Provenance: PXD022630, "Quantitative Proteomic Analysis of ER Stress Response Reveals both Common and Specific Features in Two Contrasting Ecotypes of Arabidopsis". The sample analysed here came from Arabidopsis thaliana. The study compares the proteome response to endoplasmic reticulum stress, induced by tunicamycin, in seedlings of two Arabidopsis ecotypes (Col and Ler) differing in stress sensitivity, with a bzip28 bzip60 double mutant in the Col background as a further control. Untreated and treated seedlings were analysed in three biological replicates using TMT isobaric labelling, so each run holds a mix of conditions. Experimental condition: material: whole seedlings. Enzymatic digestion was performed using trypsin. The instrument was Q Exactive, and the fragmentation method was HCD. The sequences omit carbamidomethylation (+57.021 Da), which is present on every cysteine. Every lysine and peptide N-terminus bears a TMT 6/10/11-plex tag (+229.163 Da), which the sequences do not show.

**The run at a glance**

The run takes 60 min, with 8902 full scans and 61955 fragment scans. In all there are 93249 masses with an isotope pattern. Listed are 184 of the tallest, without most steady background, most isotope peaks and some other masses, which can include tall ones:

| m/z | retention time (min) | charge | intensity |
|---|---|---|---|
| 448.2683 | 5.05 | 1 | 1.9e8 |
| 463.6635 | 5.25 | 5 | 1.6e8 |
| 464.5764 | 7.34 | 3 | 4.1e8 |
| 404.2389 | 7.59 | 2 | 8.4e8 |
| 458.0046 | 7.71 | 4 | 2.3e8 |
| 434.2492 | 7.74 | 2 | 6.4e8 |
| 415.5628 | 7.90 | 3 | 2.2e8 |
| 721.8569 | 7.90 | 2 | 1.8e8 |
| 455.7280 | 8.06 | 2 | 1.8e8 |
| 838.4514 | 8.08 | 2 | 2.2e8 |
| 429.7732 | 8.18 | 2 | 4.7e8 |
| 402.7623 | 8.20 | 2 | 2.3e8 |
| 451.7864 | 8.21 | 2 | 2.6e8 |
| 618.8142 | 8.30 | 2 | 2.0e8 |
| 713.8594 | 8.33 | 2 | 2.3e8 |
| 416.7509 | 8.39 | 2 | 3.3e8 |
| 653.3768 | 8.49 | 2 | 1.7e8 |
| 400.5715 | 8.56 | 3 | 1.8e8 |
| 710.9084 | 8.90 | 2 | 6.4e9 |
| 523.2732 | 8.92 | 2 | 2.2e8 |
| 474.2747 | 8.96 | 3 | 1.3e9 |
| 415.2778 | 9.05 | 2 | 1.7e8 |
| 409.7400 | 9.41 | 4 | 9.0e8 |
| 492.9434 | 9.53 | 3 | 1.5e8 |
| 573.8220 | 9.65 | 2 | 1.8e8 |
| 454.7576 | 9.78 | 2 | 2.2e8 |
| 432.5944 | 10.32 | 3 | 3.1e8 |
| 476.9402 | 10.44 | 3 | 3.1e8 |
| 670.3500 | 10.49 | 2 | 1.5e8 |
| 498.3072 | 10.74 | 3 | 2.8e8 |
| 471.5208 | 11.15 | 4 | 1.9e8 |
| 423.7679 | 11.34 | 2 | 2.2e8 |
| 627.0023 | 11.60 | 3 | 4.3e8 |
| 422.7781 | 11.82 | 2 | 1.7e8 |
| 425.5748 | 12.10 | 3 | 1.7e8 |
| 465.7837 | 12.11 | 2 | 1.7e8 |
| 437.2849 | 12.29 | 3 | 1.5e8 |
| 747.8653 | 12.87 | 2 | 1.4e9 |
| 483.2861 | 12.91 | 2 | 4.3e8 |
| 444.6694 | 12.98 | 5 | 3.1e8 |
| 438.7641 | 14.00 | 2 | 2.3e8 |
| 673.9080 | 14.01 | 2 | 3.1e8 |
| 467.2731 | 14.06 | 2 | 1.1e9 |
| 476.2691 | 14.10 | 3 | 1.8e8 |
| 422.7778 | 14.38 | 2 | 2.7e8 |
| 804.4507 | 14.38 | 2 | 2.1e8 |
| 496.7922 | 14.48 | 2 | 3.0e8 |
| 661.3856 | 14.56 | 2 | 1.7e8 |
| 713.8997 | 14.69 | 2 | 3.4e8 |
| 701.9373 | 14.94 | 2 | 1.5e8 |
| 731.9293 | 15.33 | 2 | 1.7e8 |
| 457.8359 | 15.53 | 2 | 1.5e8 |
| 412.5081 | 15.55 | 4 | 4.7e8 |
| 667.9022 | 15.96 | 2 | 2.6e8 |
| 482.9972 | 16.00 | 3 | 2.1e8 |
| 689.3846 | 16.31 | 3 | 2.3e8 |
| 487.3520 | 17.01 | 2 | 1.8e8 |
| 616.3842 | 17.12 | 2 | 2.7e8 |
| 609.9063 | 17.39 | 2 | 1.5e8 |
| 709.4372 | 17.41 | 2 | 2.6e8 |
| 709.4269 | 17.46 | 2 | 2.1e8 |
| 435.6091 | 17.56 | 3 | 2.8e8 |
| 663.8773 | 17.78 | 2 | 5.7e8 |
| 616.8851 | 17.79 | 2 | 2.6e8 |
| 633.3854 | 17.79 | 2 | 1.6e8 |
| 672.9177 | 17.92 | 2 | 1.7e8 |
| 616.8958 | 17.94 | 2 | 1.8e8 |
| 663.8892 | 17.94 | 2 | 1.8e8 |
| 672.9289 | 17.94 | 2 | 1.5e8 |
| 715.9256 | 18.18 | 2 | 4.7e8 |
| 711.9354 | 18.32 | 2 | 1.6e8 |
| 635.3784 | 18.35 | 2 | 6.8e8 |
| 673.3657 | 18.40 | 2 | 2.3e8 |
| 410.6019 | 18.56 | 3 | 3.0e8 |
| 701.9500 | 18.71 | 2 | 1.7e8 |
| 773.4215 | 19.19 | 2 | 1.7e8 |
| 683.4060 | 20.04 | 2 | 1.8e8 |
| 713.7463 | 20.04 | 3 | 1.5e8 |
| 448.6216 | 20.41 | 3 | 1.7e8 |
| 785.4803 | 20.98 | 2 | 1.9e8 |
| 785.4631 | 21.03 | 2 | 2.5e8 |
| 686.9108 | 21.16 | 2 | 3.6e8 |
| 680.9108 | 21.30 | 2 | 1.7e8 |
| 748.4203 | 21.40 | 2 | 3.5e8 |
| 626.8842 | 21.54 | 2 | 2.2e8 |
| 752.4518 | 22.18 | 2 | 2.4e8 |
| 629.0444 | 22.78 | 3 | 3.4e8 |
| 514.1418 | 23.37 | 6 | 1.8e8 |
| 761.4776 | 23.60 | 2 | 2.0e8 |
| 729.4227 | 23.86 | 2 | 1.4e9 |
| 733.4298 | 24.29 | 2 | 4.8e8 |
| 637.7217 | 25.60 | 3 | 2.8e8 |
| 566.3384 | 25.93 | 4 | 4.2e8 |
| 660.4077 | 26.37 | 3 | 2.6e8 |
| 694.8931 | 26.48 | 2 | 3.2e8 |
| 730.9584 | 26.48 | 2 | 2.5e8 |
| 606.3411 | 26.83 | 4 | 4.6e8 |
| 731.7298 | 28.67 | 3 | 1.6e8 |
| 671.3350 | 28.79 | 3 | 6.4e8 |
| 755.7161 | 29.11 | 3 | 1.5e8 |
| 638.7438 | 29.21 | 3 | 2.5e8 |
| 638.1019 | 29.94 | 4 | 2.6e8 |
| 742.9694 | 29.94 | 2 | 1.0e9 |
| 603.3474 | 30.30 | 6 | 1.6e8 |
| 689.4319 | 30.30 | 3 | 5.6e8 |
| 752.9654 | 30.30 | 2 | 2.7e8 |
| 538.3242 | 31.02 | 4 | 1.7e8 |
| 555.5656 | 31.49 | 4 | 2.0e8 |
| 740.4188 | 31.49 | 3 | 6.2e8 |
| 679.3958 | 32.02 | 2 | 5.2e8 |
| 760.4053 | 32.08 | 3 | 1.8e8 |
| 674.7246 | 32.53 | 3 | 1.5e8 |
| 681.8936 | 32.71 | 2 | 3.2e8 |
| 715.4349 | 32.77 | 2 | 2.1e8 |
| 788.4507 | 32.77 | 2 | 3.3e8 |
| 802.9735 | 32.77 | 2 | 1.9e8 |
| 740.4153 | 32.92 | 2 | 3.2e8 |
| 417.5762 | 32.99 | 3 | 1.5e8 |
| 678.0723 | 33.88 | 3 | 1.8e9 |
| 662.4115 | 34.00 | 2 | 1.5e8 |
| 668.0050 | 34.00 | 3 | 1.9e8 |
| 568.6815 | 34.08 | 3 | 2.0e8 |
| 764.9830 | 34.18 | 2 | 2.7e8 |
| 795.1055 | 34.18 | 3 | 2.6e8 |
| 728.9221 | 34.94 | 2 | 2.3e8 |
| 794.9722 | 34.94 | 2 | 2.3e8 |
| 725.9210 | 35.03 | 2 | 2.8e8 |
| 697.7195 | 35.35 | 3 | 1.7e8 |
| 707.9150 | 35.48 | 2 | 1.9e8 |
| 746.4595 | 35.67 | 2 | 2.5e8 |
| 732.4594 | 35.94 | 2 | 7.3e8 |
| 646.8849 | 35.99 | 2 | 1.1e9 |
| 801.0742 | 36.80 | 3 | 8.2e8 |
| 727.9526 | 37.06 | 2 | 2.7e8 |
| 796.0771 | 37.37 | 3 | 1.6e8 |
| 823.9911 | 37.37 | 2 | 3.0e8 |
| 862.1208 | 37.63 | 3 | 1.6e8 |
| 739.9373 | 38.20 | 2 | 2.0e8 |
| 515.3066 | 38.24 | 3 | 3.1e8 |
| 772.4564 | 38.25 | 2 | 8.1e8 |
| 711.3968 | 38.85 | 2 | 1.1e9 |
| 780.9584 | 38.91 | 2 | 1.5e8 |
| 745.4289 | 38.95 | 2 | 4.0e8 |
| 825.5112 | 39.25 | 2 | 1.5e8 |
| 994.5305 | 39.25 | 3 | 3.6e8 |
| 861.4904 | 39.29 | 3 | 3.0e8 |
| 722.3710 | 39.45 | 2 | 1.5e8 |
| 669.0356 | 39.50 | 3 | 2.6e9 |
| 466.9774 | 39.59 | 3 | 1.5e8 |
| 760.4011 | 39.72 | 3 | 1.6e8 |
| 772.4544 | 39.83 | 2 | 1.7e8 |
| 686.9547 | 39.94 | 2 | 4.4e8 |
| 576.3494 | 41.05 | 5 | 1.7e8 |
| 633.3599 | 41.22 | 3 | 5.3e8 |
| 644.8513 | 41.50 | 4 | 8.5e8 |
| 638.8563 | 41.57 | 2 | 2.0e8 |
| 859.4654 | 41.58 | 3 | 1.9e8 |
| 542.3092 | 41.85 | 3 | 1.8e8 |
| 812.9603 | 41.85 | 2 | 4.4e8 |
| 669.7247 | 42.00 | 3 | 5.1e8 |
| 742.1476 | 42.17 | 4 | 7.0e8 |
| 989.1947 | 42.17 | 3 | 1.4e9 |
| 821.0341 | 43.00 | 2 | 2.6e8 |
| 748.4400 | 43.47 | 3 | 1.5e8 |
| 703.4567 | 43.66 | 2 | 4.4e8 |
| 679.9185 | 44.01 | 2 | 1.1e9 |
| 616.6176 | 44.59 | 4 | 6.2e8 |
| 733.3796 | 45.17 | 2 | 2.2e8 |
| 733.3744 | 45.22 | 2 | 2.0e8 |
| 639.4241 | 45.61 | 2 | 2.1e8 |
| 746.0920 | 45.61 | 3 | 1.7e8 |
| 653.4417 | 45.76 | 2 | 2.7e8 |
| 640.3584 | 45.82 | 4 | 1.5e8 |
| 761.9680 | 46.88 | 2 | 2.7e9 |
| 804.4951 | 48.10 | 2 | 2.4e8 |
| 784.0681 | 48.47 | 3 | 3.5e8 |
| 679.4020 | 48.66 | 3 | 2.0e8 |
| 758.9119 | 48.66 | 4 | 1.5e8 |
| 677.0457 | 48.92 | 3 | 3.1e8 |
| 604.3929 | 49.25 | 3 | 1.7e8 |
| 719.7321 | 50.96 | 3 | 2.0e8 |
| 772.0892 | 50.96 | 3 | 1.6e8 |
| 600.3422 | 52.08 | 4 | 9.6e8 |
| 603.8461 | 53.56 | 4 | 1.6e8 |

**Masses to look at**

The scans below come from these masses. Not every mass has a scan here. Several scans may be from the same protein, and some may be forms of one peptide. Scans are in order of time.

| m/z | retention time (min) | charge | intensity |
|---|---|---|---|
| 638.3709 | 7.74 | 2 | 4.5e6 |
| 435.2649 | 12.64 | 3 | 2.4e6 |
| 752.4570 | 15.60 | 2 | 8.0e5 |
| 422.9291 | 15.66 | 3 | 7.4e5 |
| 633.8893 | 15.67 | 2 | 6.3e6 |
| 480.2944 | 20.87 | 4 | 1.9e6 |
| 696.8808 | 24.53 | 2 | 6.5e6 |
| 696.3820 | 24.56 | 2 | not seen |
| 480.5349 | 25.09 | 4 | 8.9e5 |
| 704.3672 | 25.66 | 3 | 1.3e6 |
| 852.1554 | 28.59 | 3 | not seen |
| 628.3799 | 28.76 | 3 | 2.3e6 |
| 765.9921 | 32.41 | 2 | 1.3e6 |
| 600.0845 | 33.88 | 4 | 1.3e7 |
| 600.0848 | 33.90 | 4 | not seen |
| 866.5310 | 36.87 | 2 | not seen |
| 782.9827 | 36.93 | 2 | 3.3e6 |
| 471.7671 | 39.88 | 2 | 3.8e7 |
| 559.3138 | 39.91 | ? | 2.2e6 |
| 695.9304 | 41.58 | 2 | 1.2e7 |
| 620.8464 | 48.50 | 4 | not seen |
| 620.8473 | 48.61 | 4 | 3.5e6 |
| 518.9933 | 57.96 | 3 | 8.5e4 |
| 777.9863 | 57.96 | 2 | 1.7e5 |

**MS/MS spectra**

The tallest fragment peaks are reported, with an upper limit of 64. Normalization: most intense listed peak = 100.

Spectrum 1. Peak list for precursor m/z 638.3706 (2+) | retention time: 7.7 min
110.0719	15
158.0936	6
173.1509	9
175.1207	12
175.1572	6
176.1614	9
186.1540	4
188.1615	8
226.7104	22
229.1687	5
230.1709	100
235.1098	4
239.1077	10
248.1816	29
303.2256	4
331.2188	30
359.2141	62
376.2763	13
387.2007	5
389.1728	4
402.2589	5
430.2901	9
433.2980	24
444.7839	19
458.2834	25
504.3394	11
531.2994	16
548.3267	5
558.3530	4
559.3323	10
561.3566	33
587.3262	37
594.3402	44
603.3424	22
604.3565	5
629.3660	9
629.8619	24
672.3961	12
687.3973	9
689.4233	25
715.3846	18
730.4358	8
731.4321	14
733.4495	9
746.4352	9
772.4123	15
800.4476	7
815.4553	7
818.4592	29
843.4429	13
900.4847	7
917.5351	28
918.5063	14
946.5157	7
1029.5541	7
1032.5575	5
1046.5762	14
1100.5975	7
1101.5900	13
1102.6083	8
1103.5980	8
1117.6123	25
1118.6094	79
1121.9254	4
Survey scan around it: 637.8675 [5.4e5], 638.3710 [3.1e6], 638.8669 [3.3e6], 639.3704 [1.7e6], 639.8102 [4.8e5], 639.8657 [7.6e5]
Suggested sequence: EVEQGAGK
Posterior probability: 90%
Source protein: Protein TOC75-3, chloroplastic (TOC75-3, Q9STE8)
Fragment annotation:
  376.2763 y1
  433.2980 y2
  504.3394 y3
  561.3566 y4
  689.4233 y5
  818.4592 y6
  917.5351 y7
  359.2141 b1
  458.2834 b2
  587.3262 b3
  715.3846 b4
  772.4123 b5
  843.4429 b6
  672.3961 y5-NH3
  800.4476 y6-H2O
  331.2188 a1
  430.2901 a2
  559.3323 a3
  687.3973 a4
  815.4553 a6
  629.3660 p-H2O^2+
  629.8619 p-NH3^2+
  230.1709 cleaved tag

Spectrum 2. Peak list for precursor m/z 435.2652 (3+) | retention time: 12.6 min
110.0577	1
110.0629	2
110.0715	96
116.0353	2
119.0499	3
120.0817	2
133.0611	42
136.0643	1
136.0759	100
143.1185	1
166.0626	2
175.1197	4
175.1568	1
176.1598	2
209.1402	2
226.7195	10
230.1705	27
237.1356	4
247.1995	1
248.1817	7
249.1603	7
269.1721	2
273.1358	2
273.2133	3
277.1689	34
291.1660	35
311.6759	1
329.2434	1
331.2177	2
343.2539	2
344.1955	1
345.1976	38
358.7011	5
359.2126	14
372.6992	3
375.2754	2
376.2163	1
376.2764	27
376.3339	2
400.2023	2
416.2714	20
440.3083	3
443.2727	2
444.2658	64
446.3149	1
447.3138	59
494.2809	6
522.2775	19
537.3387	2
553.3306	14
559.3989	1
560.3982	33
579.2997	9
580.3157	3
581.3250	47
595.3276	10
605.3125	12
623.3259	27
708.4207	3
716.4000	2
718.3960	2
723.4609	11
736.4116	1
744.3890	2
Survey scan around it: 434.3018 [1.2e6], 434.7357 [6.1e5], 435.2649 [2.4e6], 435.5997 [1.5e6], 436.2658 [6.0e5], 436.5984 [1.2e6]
Suggested sequence: DVHYLAK
Posterior probability: 75%
Not ruled out: anything else (25%)
Source protein: Glucan endo-1,3-beta-glucosidase 5 (At4g31140, Q9M088), if the peptide is right
Fragment annotation:
  376.2764 y1
  447.3138 y2
  560.3982 y3
  723.4609 y4
  345.1976 b1
  444.2658 b2
  581.3250 b3
  291.1660 b3^2+
  744.3890 b4
  372.6992 b4^2+
  416.2714 a2
  553.3306 a3
  716.4000 a4
  209.1402 internal-VH-CO
  237.1356 internal-VH
  400.2023 internal-VHY
  110.0715 H immonium
  136.0759 Y immonium
  230.1705 cleaved tag

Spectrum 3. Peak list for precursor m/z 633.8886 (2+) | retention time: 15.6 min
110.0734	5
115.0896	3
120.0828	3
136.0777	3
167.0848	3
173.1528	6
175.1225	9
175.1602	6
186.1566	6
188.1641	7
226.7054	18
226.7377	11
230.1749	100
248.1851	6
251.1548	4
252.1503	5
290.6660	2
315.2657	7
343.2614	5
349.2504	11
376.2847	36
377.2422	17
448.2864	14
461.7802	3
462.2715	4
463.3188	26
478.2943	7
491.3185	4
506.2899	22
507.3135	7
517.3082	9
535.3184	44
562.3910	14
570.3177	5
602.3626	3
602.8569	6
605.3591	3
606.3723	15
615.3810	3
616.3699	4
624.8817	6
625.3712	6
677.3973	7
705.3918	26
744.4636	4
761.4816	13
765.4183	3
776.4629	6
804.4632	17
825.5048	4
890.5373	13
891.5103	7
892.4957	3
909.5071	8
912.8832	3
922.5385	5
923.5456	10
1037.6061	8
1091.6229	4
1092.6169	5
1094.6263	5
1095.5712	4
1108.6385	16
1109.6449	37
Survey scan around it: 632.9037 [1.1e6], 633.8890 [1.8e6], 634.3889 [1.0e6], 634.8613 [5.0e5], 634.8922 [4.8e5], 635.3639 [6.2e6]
Suggested sequence: FEQAVSK
Posterior probability: 85%
Not ruled out: anything else (15%)
Source protein: Probable pectin methylesterase CGR2 (CGR2, Q9M2Y6)
Fragment annotation:
  376.2847 y1
  463.3188 y2
  562.3910 y3
  761.4816 y5
  890.5373 y6
  377.2422 b1
  506.2899 b2
  705.3918 b4
  804.4632 b5
  891.5103 b6
  744.4636 y5-NH3
  349.2504 a1
  478.2943 a2
  677.3973 a4
  776.4629 a5
  624.8817 p-H2O^2+
  625.3712 p-NH3^2+
  120.0828 F immonium
  230.1749 cleaved tag

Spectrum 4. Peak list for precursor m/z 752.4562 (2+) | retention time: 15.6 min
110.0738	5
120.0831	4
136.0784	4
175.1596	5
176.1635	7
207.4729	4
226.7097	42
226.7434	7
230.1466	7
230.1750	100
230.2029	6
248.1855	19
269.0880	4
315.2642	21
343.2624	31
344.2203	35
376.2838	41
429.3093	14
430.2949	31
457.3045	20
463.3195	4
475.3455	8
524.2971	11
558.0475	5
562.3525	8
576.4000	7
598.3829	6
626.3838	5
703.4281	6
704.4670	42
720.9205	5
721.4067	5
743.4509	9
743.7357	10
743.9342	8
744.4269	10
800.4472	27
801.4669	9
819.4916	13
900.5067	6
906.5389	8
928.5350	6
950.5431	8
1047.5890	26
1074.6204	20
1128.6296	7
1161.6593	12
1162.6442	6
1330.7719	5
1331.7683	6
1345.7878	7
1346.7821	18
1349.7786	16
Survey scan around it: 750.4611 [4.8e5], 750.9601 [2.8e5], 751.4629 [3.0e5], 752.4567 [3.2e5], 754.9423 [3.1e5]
Suggested sequence: LSPASN[Deamidated]GATVK
Posterior probability: 99%
Source protein: Uncharacterized protein (AN1_LOCUS1030, A0A654E8H0)
Fragment annotation:
  376.2838 y1
  475.3455 y2
  576.4000 y3
  704.4670 y5
  819.4916 y6
  906.5389 y7
  1074.6204 y9
  1161.6593 y10
  343.2624 b1
  430.2949 b2
  598.3829 b4
  800.4472 b6
  928.5350 b8
  1128.6296 b10
  344.2203 y5-NH3^2+
  801.4669 y6-H2O
  315.2642 a1
  900.5067 a8
  743.4509 p-H2O^2+
  743.9342 p-NH3^2+
  230.1750 cleaved tag
  744.4269 p-NH3^2+ iso1
  1162.6442 y10 iso1

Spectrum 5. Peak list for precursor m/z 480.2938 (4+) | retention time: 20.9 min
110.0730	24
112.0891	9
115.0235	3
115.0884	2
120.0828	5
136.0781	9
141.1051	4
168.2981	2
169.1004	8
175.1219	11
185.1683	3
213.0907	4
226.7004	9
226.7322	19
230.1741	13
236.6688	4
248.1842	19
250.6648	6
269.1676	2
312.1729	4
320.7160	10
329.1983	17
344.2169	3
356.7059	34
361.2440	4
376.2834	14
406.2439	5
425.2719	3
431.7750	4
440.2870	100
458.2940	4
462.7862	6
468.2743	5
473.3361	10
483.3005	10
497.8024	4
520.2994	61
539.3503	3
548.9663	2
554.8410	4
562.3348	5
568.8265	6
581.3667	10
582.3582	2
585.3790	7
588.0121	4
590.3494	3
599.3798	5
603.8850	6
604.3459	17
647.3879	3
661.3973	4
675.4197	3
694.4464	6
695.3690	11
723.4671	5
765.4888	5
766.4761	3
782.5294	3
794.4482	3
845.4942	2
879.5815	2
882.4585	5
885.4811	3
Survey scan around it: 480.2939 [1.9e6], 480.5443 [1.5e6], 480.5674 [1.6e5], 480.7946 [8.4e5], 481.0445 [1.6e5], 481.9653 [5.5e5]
Suggested sequence: NRPDVLDPALLRPGR
Posterior probability: 99%
Source protein: 26S proteasome regulatory subunit 10B homolog A (RPT4A, Q9SEI3) (or a close relative)
Fragment annotation:
  175.1219 y1
  329.1983 y3
  879.5815 y8
  440.2870 y8^2+
  497.8024 y9^2+
  603.8850 y11^2+
  661.3973 y12^2+
  344.2169 b1
  250.6648 b2^2+
  356.7059 b4^2+
  406.2439 b5^2+
  462.7862 b6^2+
  520.2994 b7^2+
  568.8265 b8^2+
  604.3459 b9^2+
  312.1729 y3-NH3
  468.2743 y4-NH3
  581.3667 y5-NH3
  694.4464 y6-NH3
  765.4888 y7-NH3
  431.7750 y8-NH3^2+
  483.3005 b2-NH3
  695.3690 b4-NH3
  794.4482 b5-NH3
  141.1051 internal-PA-CO
  169.1004 internal-PA
  213.0907 internal-PD
  112.0891 R-NH3 immonium
  230.1741 cleaved tag

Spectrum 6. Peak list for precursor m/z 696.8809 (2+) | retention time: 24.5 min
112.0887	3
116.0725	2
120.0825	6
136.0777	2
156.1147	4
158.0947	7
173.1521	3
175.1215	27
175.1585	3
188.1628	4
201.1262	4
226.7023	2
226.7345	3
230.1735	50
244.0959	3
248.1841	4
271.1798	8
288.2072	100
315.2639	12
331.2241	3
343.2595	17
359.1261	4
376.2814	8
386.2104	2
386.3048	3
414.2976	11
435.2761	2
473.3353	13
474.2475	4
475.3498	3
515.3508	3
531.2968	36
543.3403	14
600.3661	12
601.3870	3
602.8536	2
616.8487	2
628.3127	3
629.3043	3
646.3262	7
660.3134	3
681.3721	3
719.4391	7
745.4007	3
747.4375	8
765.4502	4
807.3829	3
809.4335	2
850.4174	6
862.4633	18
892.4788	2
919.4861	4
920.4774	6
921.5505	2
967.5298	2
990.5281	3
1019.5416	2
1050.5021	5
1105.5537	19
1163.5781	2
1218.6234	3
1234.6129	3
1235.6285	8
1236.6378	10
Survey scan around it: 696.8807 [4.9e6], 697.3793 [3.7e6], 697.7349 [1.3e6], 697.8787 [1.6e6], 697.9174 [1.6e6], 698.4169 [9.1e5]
Suggested sequence: LAEGFN[Deamidated]GADLR
Posterior probability: 99%
Source protein: 26S proteasome regulatory subunit 10B homolog A (RPT4A, Q9SEI3)
Fragment annotation:
  175.1215 y1
  288.2072 y2
  531.2968 y5
  646.3262 y6
  850.4174 y8
  1050.5021 y10
  343.2595 b1
  414.2976 b2
  543.3403 b3
  600.3661 b4
  747.4375 b5
  862.4633 b6
  919.4861 b7
  990.5281 b8
  1105.5537 b9
  158.0947 y1-NH3
  271.1798 y2-NH3
  386.2104 y3-NH3
  628.3127 y6-H2O
  629.3043 y6-NH3
  315.2639 a1
  386.3048 a2
  515.3508 a3
  719.4391 a5
  244.0959 internal-N[Deamidated]GA
  359.1261 internal-N[Deamidated]GAD
  112.0887 R-NH3 immonium
  120.0825 F immonium
  230.1735 cleaved tag

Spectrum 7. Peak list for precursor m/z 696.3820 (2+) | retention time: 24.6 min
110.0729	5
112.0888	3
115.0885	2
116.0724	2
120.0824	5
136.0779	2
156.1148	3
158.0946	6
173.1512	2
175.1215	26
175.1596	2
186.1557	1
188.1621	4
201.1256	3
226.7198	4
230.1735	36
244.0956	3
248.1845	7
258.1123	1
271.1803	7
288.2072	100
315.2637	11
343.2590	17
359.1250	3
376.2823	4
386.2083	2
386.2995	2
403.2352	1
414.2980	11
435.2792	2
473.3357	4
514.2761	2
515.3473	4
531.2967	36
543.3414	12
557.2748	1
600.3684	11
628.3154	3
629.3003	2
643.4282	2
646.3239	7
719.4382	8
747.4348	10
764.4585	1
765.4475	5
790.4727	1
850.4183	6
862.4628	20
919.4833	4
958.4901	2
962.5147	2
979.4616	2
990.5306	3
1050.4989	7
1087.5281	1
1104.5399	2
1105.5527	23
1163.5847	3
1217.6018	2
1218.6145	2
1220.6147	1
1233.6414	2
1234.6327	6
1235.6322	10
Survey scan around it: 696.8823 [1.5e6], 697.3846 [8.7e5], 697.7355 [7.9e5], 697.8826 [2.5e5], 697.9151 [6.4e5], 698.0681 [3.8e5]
Relative to scan 6, this peptide measures about 1.00 Da lighter. Recurring here: scan 6's b1, b2, b3, b4, b5, y1, y2 and y5.
Suggested sequence: LAEGFNGADLR
Posterior probability: 99%
Source protein: 26S proteasome regulatory subunit 10B homolog A (RPT4A, Q9SEI3)
Fragment annotation:
  175.1215 y1
  288.2072 y2
  403.2352 y3
  531.2967 y5
  343.2590 b1
  414.2980 b2
  543.3414 b3
  600.3684 b4
  747.4348 b5
  158.0946 y1-NH3
  271.1803 y2-NH3
  386.2083 y3-NH3
  628.3154 y6-NH3
  315.2637 a1
  386.2995 a2
  515.3473 a3
  719.4382 a5
  244.0956 internal-GAD
  258.1123 internal-AEG
  112.0888 R-NH3 immonium
  120.0824 F immonium
  230.1735 cleaved tag

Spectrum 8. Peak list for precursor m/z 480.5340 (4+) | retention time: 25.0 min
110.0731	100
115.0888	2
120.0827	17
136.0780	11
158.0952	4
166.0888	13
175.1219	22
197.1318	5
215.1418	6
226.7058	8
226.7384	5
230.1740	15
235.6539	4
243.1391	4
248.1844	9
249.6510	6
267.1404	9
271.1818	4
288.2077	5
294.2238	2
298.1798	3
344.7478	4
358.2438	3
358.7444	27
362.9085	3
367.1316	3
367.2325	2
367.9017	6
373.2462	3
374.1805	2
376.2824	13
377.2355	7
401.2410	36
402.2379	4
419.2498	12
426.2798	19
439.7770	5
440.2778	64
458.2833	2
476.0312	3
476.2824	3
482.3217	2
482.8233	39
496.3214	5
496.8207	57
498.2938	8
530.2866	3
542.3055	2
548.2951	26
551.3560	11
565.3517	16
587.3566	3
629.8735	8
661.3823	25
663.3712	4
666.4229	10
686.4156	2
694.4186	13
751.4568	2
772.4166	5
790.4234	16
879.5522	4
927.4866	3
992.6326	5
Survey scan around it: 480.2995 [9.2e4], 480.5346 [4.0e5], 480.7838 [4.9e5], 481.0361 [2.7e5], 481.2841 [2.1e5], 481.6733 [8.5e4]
Suggested sequence: KEYIHEIEMLR
Posterior probability: 99%
Source protein: hypothetical protein (At5g49210, A0A7G2FHW9)
Fragment annotation:
  175.1219 y1
  288.2077 y2
  419.2498 y3
  548.2951 y4
  661.3823 y5
  790.4234 y6
  927.4866 y7
  294.2238 b1^2+
  358.7444 b2^2+
  879.5522 b3
  440.2778 b3^2+
  992.6326 b4
  496.8207 b4^2+
  565.3517 b5^2+
  377.2355 b5^3+
  629.8735 b6^2+
  686.4156 b7^2+
  158.0952 y1-NH3
  271.1818 y2-NH3
  401.2410 y3-H2O
  530.2866 y4-H2O
  772.4166 y6-H2O
  476.0312 p-H2O^4+
  215.1418 internal-EI-CO
  243.1391 internal-EI
  374.1805 internal-IEM
  110.0731 H immonium
  136.0780 Y immonium
  230.1740 cleaved tag
  402.2379 y3-H2O iso1
  476.2824 p-H2O^4+ iso1

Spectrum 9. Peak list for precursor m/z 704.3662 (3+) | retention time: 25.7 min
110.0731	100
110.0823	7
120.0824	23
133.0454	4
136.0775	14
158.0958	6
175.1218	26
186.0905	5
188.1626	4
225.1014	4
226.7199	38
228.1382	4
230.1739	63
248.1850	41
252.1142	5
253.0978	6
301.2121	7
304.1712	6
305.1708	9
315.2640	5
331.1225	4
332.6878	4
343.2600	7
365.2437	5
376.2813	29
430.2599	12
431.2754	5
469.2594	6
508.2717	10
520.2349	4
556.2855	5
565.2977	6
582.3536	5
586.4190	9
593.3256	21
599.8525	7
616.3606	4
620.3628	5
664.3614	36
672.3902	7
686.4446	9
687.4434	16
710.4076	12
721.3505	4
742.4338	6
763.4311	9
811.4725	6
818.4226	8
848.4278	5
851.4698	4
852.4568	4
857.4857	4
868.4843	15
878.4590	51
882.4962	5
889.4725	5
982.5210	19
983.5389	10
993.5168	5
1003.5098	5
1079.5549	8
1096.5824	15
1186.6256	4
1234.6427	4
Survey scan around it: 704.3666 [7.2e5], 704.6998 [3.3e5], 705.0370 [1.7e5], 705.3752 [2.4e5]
Suggested sequence: AEYAVDHNNGTGALFFR
Posterior probability: 99%
Source protein: Protein TOC75-3, chloroplastic (TOC75-3, Q9STE8)
Fragment annotation:
  175.1218 y1
  469.2594 y3
  582.3536 y4
  710.4076 y6
  811.4725 y7
  868.4843 y8
  982.5210 y9
  1096.5824 y10
  301.2121 b1
  430.2599 b2
  593.3256 b3
  664.3614 b4
  763.4311 b5
  878.4590 b6
  508.2717 b7^2+
  565.2977 b8^2+
  158.0958 y1-NH3
  305.1708 y2-NH3
  851.4698 y8-NH3
  1079.5549 y10-NH3
  556.2855 b8-H2O^2+
  721.3505 b12-NH3^2+
  225.1014 internal-DH-CO
  252.1142 internal-HN
  253.0978 internal-DH
  110.0731 H immonium
  120.0824 F immonium
  136.0775 Y immonium
  230.1739 cleaved tag
  983.5389 y9 iso1

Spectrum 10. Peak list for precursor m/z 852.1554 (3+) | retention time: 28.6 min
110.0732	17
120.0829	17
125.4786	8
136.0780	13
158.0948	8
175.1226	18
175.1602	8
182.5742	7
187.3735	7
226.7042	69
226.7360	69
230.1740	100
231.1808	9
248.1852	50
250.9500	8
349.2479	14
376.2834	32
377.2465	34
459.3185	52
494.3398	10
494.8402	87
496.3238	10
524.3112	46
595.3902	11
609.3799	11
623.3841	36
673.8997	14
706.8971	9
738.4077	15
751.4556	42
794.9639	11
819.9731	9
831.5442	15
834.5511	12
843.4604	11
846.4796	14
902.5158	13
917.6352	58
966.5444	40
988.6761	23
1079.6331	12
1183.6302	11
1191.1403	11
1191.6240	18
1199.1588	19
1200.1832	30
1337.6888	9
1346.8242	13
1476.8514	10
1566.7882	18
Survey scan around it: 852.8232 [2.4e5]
Suggested sequence: FFVQTNLEENDAPSKK
Posterior probability: 99%
Source protein: Probable pectin methylesterase CGR2 (CGR2, Q9M2Y6)
Fragment annotation:
  376.2834 y1
  917.6352 y4
  459.3185 y4^2+
  988.6761 y5
  494.8402 y5^2+
  609.3799 y7^2+
  673.8997 y8^2+
  738.4077 y9^2+
  794.9639 y10^2+
  902.5158 y12^2+
  377.2465 b1
  524.3112 b2
  623.3841 b3
  751.4556 b4
  966.5444 b6
  1079.6331 b7
  1566.7882 b11
  843.4604 y11-NH3^2+
  1191.6240 b8-NH3
  349.2479 a1
  496.3238 a2
  595.3902 a3
  846.4796 p-NH3^3+
  120.0829 F immonium
  230.1740 cleaved tag
  231.1808 cleaved tag iso1

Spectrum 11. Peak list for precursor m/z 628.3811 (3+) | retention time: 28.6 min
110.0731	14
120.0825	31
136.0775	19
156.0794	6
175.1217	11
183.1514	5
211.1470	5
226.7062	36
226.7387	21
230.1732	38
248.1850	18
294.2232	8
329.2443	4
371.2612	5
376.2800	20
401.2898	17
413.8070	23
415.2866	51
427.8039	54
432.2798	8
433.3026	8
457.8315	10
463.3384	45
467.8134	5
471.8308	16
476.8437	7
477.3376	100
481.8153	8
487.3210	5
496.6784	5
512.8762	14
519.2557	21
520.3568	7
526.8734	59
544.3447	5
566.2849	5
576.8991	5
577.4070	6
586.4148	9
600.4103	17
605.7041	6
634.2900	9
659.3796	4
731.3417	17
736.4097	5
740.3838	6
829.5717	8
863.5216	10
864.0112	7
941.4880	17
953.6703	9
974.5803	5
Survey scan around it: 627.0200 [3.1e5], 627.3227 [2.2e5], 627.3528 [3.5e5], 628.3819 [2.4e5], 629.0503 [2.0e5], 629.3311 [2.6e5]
Suggested sequence: KIEIPLPN[Deamidated]EQSR
Posterior probability: 98%
Source protein: 26S proteasome regulatory subunit 10B homolog A (RPT4A, Q9SEI3) (or a close relative)
Fragment annotation:
  175.1217 y1
  519.2557 y4
  634.2900 y5
  731.3417 y6
  941.4880 y8
  294.2232 b1^2+
  829.5717 b3
  415.2866 b3^2+
  471.8308 b4^2+
  520.3568 b5^2+
  576.8991 b6^2+
  230.1732 cleaved tag
  577.4070 b6^2+ iso1

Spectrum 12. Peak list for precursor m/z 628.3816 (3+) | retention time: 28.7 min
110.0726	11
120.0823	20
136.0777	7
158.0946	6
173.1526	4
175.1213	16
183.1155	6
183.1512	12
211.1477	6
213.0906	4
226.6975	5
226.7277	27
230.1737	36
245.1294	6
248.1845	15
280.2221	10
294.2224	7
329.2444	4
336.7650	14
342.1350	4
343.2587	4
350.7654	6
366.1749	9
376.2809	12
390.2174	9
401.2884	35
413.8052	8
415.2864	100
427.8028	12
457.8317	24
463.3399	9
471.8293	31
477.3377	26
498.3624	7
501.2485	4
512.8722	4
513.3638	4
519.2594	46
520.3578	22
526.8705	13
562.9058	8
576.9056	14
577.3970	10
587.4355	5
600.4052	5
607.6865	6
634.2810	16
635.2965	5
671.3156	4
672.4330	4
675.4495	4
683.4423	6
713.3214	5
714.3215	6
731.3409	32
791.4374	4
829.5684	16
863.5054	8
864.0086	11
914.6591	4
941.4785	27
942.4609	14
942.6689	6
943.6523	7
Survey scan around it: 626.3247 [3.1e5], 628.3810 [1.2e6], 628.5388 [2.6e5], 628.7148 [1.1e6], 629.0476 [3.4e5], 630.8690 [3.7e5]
Same precursor as scan 11 and at about the same time. Shared peaks include scan 11's b4^2+, b5^2+, b6^2+, y1, y4, y5, y6 and y8.
Suggested sequence: KIEIPLPN[Deamidated]EQSR
Posterior probability: 99%
Source protein: 26S proteasome regulatory subunit 10B homolog A (RPT4A, Q9SEI3) (or a close relative)
Fragment annotation:
  175.1213 y1
  390.2174 y3
  519.2594 y4
  634.2810 y5
  731.3409 y6
  366.1749 y6^2+
  941.4785 y8
  587.4355 b1
  294.2224 b1^2+
  350.7654 b2^2+
  829.5684 b3
  415.2864 b3^2+
  471.8293 b4^2+
  520.3578 b5^2+
  576.9056 b6^2+
  158.0946 y1-NH3
  245.1294 y2-NH3
  501.2485 y4-H2O
  714.3215 y6-NH3
  183.1512 internal-IP-CO
  211.1477 internal-IP
  213.0906 internal-PN[Deamidated]
  342.1350 internal-PN[Deamidated]E
  230.1737 cleaved tag
  577.3970 b6^2+ iso1

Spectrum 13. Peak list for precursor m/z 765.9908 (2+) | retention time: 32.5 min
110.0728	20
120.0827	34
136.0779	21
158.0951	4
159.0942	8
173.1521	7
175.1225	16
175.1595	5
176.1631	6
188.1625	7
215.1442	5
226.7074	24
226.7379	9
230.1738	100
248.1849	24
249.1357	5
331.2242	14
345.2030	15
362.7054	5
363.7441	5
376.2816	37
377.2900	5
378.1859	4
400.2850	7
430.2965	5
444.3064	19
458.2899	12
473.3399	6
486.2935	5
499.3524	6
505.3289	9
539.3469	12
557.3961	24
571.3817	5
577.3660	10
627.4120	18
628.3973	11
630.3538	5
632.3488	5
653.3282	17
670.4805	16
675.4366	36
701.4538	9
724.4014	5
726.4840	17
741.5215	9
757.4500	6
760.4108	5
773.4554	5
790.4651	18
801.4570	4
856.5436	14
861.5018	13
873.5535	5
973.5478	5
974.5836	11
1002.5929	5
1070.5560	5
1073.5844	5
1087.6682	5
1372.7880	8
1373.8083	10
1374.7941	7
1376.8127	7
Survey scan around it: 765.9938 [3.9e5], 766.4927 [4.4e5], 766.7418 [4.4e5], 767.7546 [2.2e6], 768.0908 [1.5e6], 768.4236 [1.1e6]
Suggested sequence: TILLAN[Deamidated]GIEK
Posterior probability: 99%
Source protein: Uncharacterized protein AT4g33940 (F17I5.130, O81762)
Fragment annotation:
  376.2816 y1
  505.3289 y2
  675.4366 y4
  790.4651 y5
  861.5018 y6
  974.5836 y7
  1087.6682 y8
  331.2242 b1
  444.3064 b2
  557.3961 b3
  670.4805 b4
  741.5215 b5
  856.5436 b6
  230.1738 cleaved tag
  377.2900 y1 iso1

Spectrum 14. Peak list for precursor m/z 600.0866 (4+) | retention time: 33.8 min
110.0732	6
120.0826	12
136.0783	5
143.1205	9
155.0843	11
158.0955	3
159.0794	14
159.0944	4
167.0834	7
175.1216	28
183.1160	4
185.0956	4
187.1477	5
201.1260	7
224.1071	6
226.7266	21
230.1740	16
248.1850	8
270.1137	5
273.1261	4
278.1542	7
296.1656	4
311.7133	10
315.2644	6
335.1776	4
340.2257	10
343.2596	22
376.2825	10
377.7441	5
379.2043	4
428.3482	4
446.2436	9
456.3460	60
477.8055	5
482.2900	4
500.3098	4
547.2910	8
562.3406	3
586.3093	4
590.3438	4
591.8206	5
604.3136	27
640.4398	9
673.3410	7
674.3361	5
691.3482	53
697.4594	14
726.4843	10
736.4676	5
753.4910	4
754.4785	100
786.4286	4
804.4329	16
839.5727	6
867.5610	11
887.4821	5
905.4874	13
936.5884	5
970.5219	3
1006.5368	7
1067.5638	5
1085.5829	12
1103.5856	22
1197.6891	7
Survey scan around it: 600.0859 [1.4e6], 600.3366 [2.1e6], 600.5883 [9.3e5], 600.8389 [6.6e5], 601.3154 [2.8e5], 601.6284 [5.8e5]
Suggested sequence: LLPSGGISADGPPTTLSGTGVDR
Posterior probability: 99%
Source protein: Protein TOC75-3, chloroplastic (TOC75-3, Q9STE8)
Fragment annotation:
  175.1216 y1
  446.2436 y4
  547.2910 y5
  604.3136 y6
  691.3482 y7
  804.4329 y8
  905.4874 y9
  1006.5368 y10
  1103.5856 y11
  343.2596 b1
  456.3460 b2
  640.4398 b4
  697.4594 b5
  754.4785 b6
  867.5610 b7
  1197.6891 b11
  158.0955 y1-NH3
  273.1261 y2-NH3
  586.3093 y6-H2O
  673.3410 y7-H2O
  786.4286 y8-H2O
  887.4821 y9-H2O
  1085.5829 y11-H2O
  591.8206 y12-H2O^2+
  736.4676 b6-H2O
  936.5884 b8-H2O
  315.2644 a1
  428.3482 a2
  726.4843 a6
  839.5727 a7
  155.0843 internal-GP
  159.0794 internal-SA
  167.0834 internal-PS-H2O
  183.1160 internal-IS-H2O
  185.0956 internal-PS
  201.1260 internal-IS
  270.1137 internal-DGP
  278.1542 internal-PPT-H2O
  296.1656 internal-PPT
  230.1740 cleaved tag
  674.3361 y7-H2O iso1

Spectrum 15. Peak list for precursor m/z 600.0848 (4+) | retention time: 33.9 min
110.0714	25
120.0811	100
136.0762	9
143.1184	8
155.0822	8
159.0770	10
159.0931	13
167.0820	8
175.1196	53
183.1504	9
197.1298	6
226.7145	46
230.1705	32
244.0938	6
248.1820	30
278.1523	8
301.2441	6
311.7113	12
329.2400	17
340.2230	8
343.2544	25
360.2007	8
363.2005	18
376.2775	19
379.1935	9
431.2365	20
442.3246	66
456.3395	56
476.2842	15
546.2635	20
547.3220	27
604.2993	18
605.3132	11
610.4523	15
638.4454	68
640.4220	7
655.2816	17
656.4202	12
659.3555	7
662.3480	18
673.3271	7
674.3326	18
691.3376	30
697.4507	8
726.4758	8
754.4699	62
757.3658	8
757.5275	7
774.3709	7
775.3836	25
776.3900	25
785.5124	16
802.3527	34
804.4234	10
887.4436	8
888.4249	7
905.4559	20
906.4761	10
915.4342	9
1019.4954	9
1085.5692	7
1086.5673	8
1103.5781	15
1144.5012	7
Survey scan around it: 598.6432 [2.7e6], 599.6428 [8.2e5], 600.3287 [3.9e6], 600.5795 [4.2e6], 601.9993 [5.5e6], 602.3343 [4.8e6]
The same precursor as scan 14 and at about the same time. The peaks in common include that scan's b2, b5, b6, y1, y6, y7, y8 and y11.
Suggested sequence: LLPSGGISADGPPTTLSGTGVDR
Posterior probability: 99%
Source protein: Protein TOC75-3, chloroplastic (TOC75-3, Q9STE8)
Fragment annotation:
  175.1196 y1
  604.2993 y6
  691.3376 y7
  804.4234 y8
  905.4559 y9
  1103.5781 y11
  343.2544 b1
  456.3395 b2
  640.4220 b4
  697.4507 b5
  754.4699 b6
  673.3271 y7-H2O
  1085.5692 y11-H2O
  757.3658 y16-NH3^2+
  1019.4954 y22-NH3^2+
  726.4758 a6
  244.0938 internal-ADG
  230.1705 cleaved tag
  605.3132 y6 iso1
  1086.5673 y11-H2O iso1

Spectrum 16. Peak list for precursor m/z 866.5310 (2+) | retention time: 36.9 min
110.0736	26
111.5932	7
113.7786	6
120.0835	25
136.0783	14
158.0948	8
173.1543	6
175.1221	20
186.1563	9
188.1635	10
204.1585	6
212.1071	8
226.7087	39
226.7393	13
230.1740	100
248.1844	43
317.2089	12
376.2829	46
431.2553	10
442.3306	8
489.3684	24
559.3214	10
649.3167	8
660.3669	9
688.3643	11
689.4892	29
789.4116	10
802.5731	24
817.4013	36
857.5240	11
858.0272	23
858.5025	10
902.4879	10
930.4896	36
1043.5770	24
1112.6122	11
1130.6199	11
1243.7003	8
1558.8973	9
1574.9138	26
Suggested sequence: SNQEEIISLLK
Posterior probability: 99%
Source protein: Uncharacterized protein AT4g18740 (F28A21.150, Q9SN40)
Fragment annotation:
  376.2829 y1
  489.3684 y2
  689.4892 y4
  802.5731 y5
  317.2089 b1
  431.2553 b2
  559.3214 b3
  688.3643 b4
  817.4013 b5
  930.4896 b6
  1043.5770 b7
  1130.6199 b8
  1243.7003 b9
  1112.6122 b8-H2O
  660.3669 a4
  789.4116 a5
  902.4879 a6
  857.5240 p-H2O^2+
  858.0272 p-NH3^2+
  230.1740 cleaved tag

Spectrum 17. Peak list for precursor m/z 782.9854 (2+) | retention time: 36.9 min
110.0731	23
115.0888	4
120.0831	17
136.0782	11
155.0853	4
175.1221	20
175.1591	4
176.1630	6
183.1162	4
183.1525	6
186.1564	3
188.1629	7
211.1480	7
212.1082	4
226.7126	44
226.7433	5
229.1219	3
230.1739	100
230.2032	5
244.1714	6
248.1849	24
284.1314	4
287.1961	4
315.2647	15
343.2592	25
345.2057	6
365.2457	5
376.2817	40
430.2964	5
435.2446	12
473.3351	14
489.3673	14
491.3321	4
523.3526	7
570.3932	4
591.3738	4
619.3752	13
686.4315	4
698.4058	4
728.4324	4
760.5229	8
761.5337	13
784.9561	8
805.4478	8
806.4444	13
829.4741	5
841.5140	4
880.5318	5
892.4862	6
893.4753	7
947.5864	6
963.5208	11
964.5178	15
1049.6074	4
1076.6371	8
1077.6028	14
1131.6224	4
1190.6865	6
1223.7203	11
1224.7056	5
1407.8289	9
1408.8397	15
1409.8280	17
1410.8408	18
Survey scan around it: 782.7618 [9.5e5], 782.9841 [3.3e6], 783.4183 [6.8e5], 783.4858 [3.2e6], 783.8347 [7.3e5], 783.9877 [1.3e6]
Suggested sequence: LFEADSAILK
Posterior probability: 95%
Source protein: Glucan endo-1,3-beta-glucosidase 5 (At4g31140, Q9M088)
Fragment annotation:
  376.2817 y1
  489.3673 y2
  760.5229 y5
  343.2592 b1
  619.3752 b3
  805.4478 b5
  892.4862 b6
  963.5208 b7
  315.2647 a1
  591.3738 a3
  120.0831 F immonium
  230.1739 cleaved tag
  893.4753 b6 iso1

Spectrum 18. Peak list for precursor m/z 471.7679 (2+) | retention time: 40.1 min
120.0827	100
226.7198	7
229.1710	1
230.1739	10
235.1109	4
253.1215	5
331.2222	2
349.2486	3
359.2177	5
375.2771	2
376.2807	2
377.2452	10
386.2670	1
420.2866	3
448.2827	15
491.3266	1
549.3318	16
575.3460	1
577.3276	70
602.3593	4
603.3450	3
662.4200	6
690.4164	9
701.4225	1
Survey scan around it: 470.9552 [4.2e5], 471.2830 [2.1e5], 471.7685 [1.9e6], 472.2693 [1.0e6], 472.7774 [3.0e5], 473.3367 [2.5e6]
Suggested sequence: no reliable match

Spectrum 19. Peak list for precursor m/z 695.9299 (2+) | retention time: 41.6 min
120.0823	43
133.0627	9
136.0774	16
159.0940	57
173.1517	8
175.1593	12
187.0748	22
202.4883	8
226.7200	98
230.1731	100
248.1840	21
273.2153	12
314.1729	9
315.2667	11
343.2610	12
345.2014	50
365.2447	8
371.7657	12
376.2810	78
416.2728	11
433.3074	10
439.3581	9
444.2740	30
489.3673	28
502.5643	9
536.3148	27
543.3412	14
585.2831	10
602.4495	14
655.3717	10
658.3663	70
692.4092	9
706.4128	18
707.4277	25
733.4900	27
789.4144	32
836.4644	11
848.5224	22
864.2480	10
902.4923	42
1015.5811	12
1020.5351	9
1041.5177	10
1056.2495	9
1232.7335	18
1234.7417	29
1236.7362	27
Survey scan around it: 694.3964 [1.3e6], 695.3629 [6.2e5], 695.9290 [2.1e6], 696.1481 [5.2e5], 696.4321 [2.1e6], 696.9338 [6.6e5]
Suggested sequence: DVVDMLLK
Posterior probability: 99%
Source protein: V-type proton ATPase subunit G2 (VHA-G2, O82629)
Fragment annotation:
  376.2810 y1
  489.3673 y2
  602.4495 y3
  733.4900 y4
  848.5224 y5
  345.2014 b1
  444.2740 b2
  543.3412 b3
  658.3663 b4
  789.4144 b5
  902.4923 b6
  1015.5811 b7
  416.2728 a2
  314.1729 internal-VVD
  230.1731 cleaved tag

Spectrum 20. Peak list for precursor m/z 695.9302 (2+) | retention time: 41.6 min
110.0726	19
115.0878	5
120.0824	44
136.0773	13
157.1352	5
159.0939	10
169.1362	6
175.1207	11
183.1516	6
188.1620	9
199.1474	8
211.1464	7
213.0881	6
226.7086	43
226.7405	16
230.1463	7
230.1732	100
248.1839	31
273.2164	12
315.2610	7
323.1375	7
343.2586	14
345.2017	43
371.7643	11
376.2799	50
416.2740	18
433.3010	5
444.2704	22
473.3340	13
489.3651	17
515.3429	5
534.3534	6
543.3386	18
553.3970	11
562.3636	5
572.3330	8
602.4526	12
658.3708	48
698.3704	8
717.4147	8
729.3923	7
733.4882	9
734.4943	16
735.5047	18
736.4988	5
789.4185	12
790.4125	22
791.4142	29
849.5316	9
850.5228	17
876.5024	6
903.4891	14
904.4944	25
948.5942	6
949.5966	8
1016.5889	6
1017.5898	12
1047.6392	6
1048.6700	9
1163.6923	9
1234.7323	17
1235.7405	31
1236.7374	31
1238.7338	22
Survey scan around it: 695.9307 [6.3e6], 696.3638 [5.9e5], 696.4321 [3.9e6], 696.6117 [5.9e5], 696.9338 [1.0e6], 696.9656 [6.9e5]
The same precursor as scan 19 and at about the same time. Recurring here: scan 19's b2, b3, b4, b5, y1, y2, y3 and y4.
Suggested sequence: DVVDMLLK
Posterior probability: 99%
Source protein: V-type proton ATPase subunit G2 (VHA-G2, O82629)
Fragment annotation:
  376.2799 y1
  489.3651 y2
  602.4526 y3
  733.4882 y4
  345.2017 b1
  444.2704 b2
  543.3386 b3
  658.3708 b4
  789.4185 b5
  416.2740 a2
  515.3429 a3
  230.1732 cleaved tag

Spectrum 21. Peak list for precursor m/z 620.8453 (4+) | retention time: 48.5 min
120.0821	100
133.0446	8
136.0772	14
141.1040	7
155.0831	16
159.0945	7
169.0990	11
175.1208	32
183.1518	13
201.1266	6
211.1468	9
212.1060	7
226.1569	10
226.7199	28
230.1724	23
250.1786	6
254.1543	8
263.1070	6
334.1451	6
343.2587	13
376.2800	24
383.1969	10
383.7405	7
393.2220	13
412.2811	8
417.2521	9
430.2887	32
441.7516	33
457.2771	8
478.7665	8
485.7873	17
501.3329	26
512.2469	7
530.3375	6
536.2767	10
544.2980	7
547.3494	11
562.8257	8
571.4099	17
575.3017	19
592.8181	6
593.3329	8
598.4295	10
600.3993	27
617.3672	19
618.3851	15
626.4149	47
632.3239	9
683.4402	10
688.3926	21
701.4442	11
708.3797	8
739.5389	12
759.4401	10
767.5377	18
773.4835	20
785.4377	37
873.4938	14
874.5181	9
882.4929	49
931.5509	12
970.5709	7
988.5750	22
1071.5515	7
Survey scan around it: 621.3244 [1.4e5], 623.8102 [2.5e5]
Suggested sequence: LSPVFTGGPGVEEVPPIWVDR
Posterior probability: 99%
Source protein: Protein TOC75-3, chloroplastic (TOC75-3, Q9STE8)
Fragment annotation:
  175.1208 y1
  575.3017 y4
  688.3926 y5
  785.4377 y6
  393.2220 y6^2+
  882.4929 y7
  441.7516 y7^2+
  343.2587 b1
  430.2887 b2
  626.4149 b4
  773.4835 b5
  931.5509 b7
  988.5750 b8
  412.2811 b2-H2O
  970.5709 b8-H2O
  155.0831 internal-GP
  183.1518 internal-PI-CO
  211.1468 internal-PI
  212.1060 internal-GGP
  254.1543 internal-PGV
  383.1969 internal-PGVE
  512.2469 internal-PGVEE
  708.3797 internal-PPIWVD
  120.0821 F immonium
  159.0945 W immonium
  230.1724 cleaved tag

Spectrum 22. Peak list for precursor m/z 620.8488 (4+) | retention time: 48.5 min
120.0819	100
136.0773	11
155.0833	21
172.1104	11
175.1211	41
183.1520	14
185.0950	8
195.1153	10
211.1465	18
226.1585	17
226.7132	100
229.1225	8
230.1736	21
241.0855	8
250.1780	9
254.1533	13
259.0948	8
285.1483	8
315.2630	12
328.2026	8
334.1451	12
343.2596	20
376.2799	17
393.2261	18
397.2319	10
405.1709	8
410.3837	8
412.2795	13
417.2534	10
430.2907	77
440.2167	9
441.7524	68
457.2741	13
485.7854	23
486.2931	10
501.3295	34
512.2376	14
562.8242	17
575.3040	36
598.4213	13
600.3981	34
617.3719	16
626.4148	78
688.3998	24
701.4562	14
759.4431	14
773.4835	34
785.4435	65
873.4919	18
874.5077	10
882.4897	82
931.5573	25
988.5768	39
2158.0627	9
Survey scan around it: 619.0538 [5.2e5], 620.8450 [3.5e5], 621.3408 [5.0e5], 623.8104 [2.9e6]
Same precursor as scan 21 and at about the same time. The peaks in common include scan 21's b8, y1, y4, y5, y6, y6^2+, y7 and y7^2+.
Suggested sequence: LSPVFTGGPGVEEVPPIWVDR
Posterior probability: 99%
Source protein: Protein TOC75-3, chloroplastic (TOC75-3, Q9STE8)
Fragment annotation:
  175.1211 y1
  195.1153 y3^2+
  575.3040 y4
  688.3998 y5
  785.4435 y6
  393.2261 y6^2+
  882.4897 y7
  441.7524 y7^2+
  343.2596 b1
  430.2907 b2
  626.4148 b4
  773.4835 b5
  931.5573 b7
  988.5768 b8
  412.2795 b2-H2O
  315.2630 a1
  598.4213 a4
  155.0833 internal-GP
  183.1520 internal-PI-CO
  185.0950 internal-SP
  211.1465 internal-PI
  229.1225 internal-VE
  241.0855 internal-EE-H2O
  254.1533 internal-PGV
  259.0948 internal-EE
  397.2319 internal-PIW
  512.2376 internal-PGVEE
  120.0819 F immonium
  230.1736 cleaved tag

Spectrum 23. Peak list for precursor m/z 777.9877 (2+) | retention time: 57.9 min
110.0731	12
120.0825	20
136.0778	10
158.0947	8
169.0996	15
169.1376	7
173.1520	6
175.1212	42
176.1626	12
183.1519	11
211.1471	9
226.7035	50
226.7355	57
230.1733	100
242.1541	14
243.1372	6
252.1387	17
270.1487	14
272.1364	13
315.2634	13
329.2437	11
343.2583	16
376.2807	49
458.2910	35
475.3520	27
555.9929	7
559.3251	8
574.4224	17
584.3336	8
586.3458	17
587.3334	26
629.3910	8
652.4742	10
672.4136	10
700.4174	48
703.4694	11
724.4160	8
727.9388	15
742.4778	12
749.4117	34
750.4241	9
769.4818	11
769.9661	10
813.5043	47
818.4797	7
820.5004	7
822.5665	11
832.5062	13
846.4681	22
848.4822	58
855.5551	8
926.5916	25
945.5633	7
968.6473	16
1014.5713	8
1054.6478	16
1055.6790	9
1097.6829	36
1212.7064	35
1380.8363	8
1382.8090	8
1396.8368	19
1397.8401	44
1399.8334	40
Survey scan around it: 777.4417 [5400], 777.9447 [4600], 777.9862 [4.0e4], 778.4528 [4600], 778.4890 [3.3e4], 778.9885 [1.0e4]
Suggested sequence: IDELILQVLNR
Posterior probability: 99%
Source protein: Uncharacterized protein AT4g33940 (F17I5.130, O81762)
Fragment annotation:
  175.1212 y1
  629.3910 y5
  742.4778 y6
  855.5551 y7
  968.6473 y8
  1097.6829 y9
  1212.7064 y10
  343.2583 b1
  458.2910 b2
  587.3334 b3
  700.4174 b4
  813.5043 b5
  926.5916 b6
  1054.6478 b7
  1380.8363 b10
  158.0947 y1-NH3
  272.1364 y2-NH3
  315.2634 a1
  672.4136 a4
  769.4818 p-NH3^2+
  230.1733 cleaved tag

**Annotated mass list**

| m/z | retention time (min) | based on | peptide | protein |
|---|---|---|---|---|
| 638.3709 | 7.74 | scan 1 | EVEQGAGK | TOC75-3 |
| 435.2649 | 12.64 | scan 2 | DVHYLAK (uncertain) | At4g31140, if the peptide is right |
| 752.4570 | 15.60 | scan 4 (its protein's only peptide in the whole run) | LSPASN[Deamidated]GATVK | Uncharacterized protein (A0A654E8H0) (rests on one peptide) |
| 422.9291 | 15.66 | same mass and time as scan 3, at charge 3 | FEQAVSK | CGR2 |
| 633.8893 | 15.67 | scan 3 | FEQAVSK | CGR2 |
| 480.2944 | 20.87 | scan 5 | NRPDVLDPALLRPGR | RPT4A (or a close relative) |
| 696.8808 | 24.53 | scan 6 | LAEGFN[Deamidated]GADLR | RPT4A |
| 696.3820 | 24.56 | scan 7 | LAEGFNGADLR | RPT4A |
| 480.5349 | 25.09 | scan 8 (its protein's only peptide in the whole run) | KEYIHEIEMLR | hypothetical protein (A0A7G2FHW9) (rests on one peptide) |
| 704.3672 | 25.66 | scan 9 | AEYAVDHNNGTGALFFR | TOC75-3 |
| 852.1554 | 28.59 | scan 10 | FFVQTNLEENDAPSKK | CGR2 |
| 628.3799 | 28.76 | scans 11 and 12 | KIEIPLPN[Deamidated]EQSR | RPT4A (or a close relative) |
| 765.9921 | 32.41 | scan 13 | TILLAN[Deamidated]GIEK | F17I5.130 |
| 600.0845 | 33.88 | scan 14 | LLPSGGISADGPPTTLSGTGVDR | TOC75-3 |
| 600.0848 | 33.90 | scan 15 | LLPSGGISADGPPTTLSGTGVDR | TOC75-3 |
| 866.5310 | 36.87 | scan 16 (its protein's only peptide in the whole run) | SNQEEIISLLK | F28A21.150 (rests on one peptide) |
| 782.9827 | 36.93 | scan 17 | LFEADSAILK | At4g31140 |
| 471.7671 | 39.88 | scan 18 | not assigned | - |
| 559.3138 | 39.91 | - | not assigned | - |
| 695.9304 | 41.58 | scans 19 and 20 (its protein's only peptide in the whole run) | DVVDMLLK | VHA-G2 (rests on one peptide) |
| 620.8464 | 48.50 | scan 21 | LSPVFTGGPGVEEVPPIWVDR | TOC75-3 |
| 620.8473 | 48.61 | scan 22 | LSPVFTGGPGVEEVPPIWVDR | TOC75-3 |
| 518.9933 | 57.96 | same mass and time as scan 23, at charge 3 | IDELILQVLNR | F17I5.130 |
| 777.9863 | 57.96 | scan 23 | IDELILQVLNR | F17I5.130 |

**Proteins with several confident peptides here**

- Scans 1, 9, 14, 15, 21 and 22: 4 peptides of Protein TOC75-3, chloroplastic (TOC75-3, Q9STE8). These scans cover residues 542-562, 604-626, 683-690 and 797-813 of its 818 residues.
- Scans 3 and 10: 2 peptides of Probable pectin methylesterase CGR2 (CGR2, Q9M2Y6). These scans cover residues 223-245 of its 261 residues.
- Scans 5, 6, 7, 11 and 12: 3 peptides of 26S proteasome regulatory subunit 10B homolog A (RPT4A, Q9SEI3). These scans cover residues 286-300, 304-315 and 340-350 of its 399 residues. 2 of the peptides could also come from a close relative.
- Scans 13 and 23: 2 peptides of Uncharacterized protein AT4g33940 (F17I5.130, O81762). These scans cover residues 412-422 and 631-640 of its 670 residues.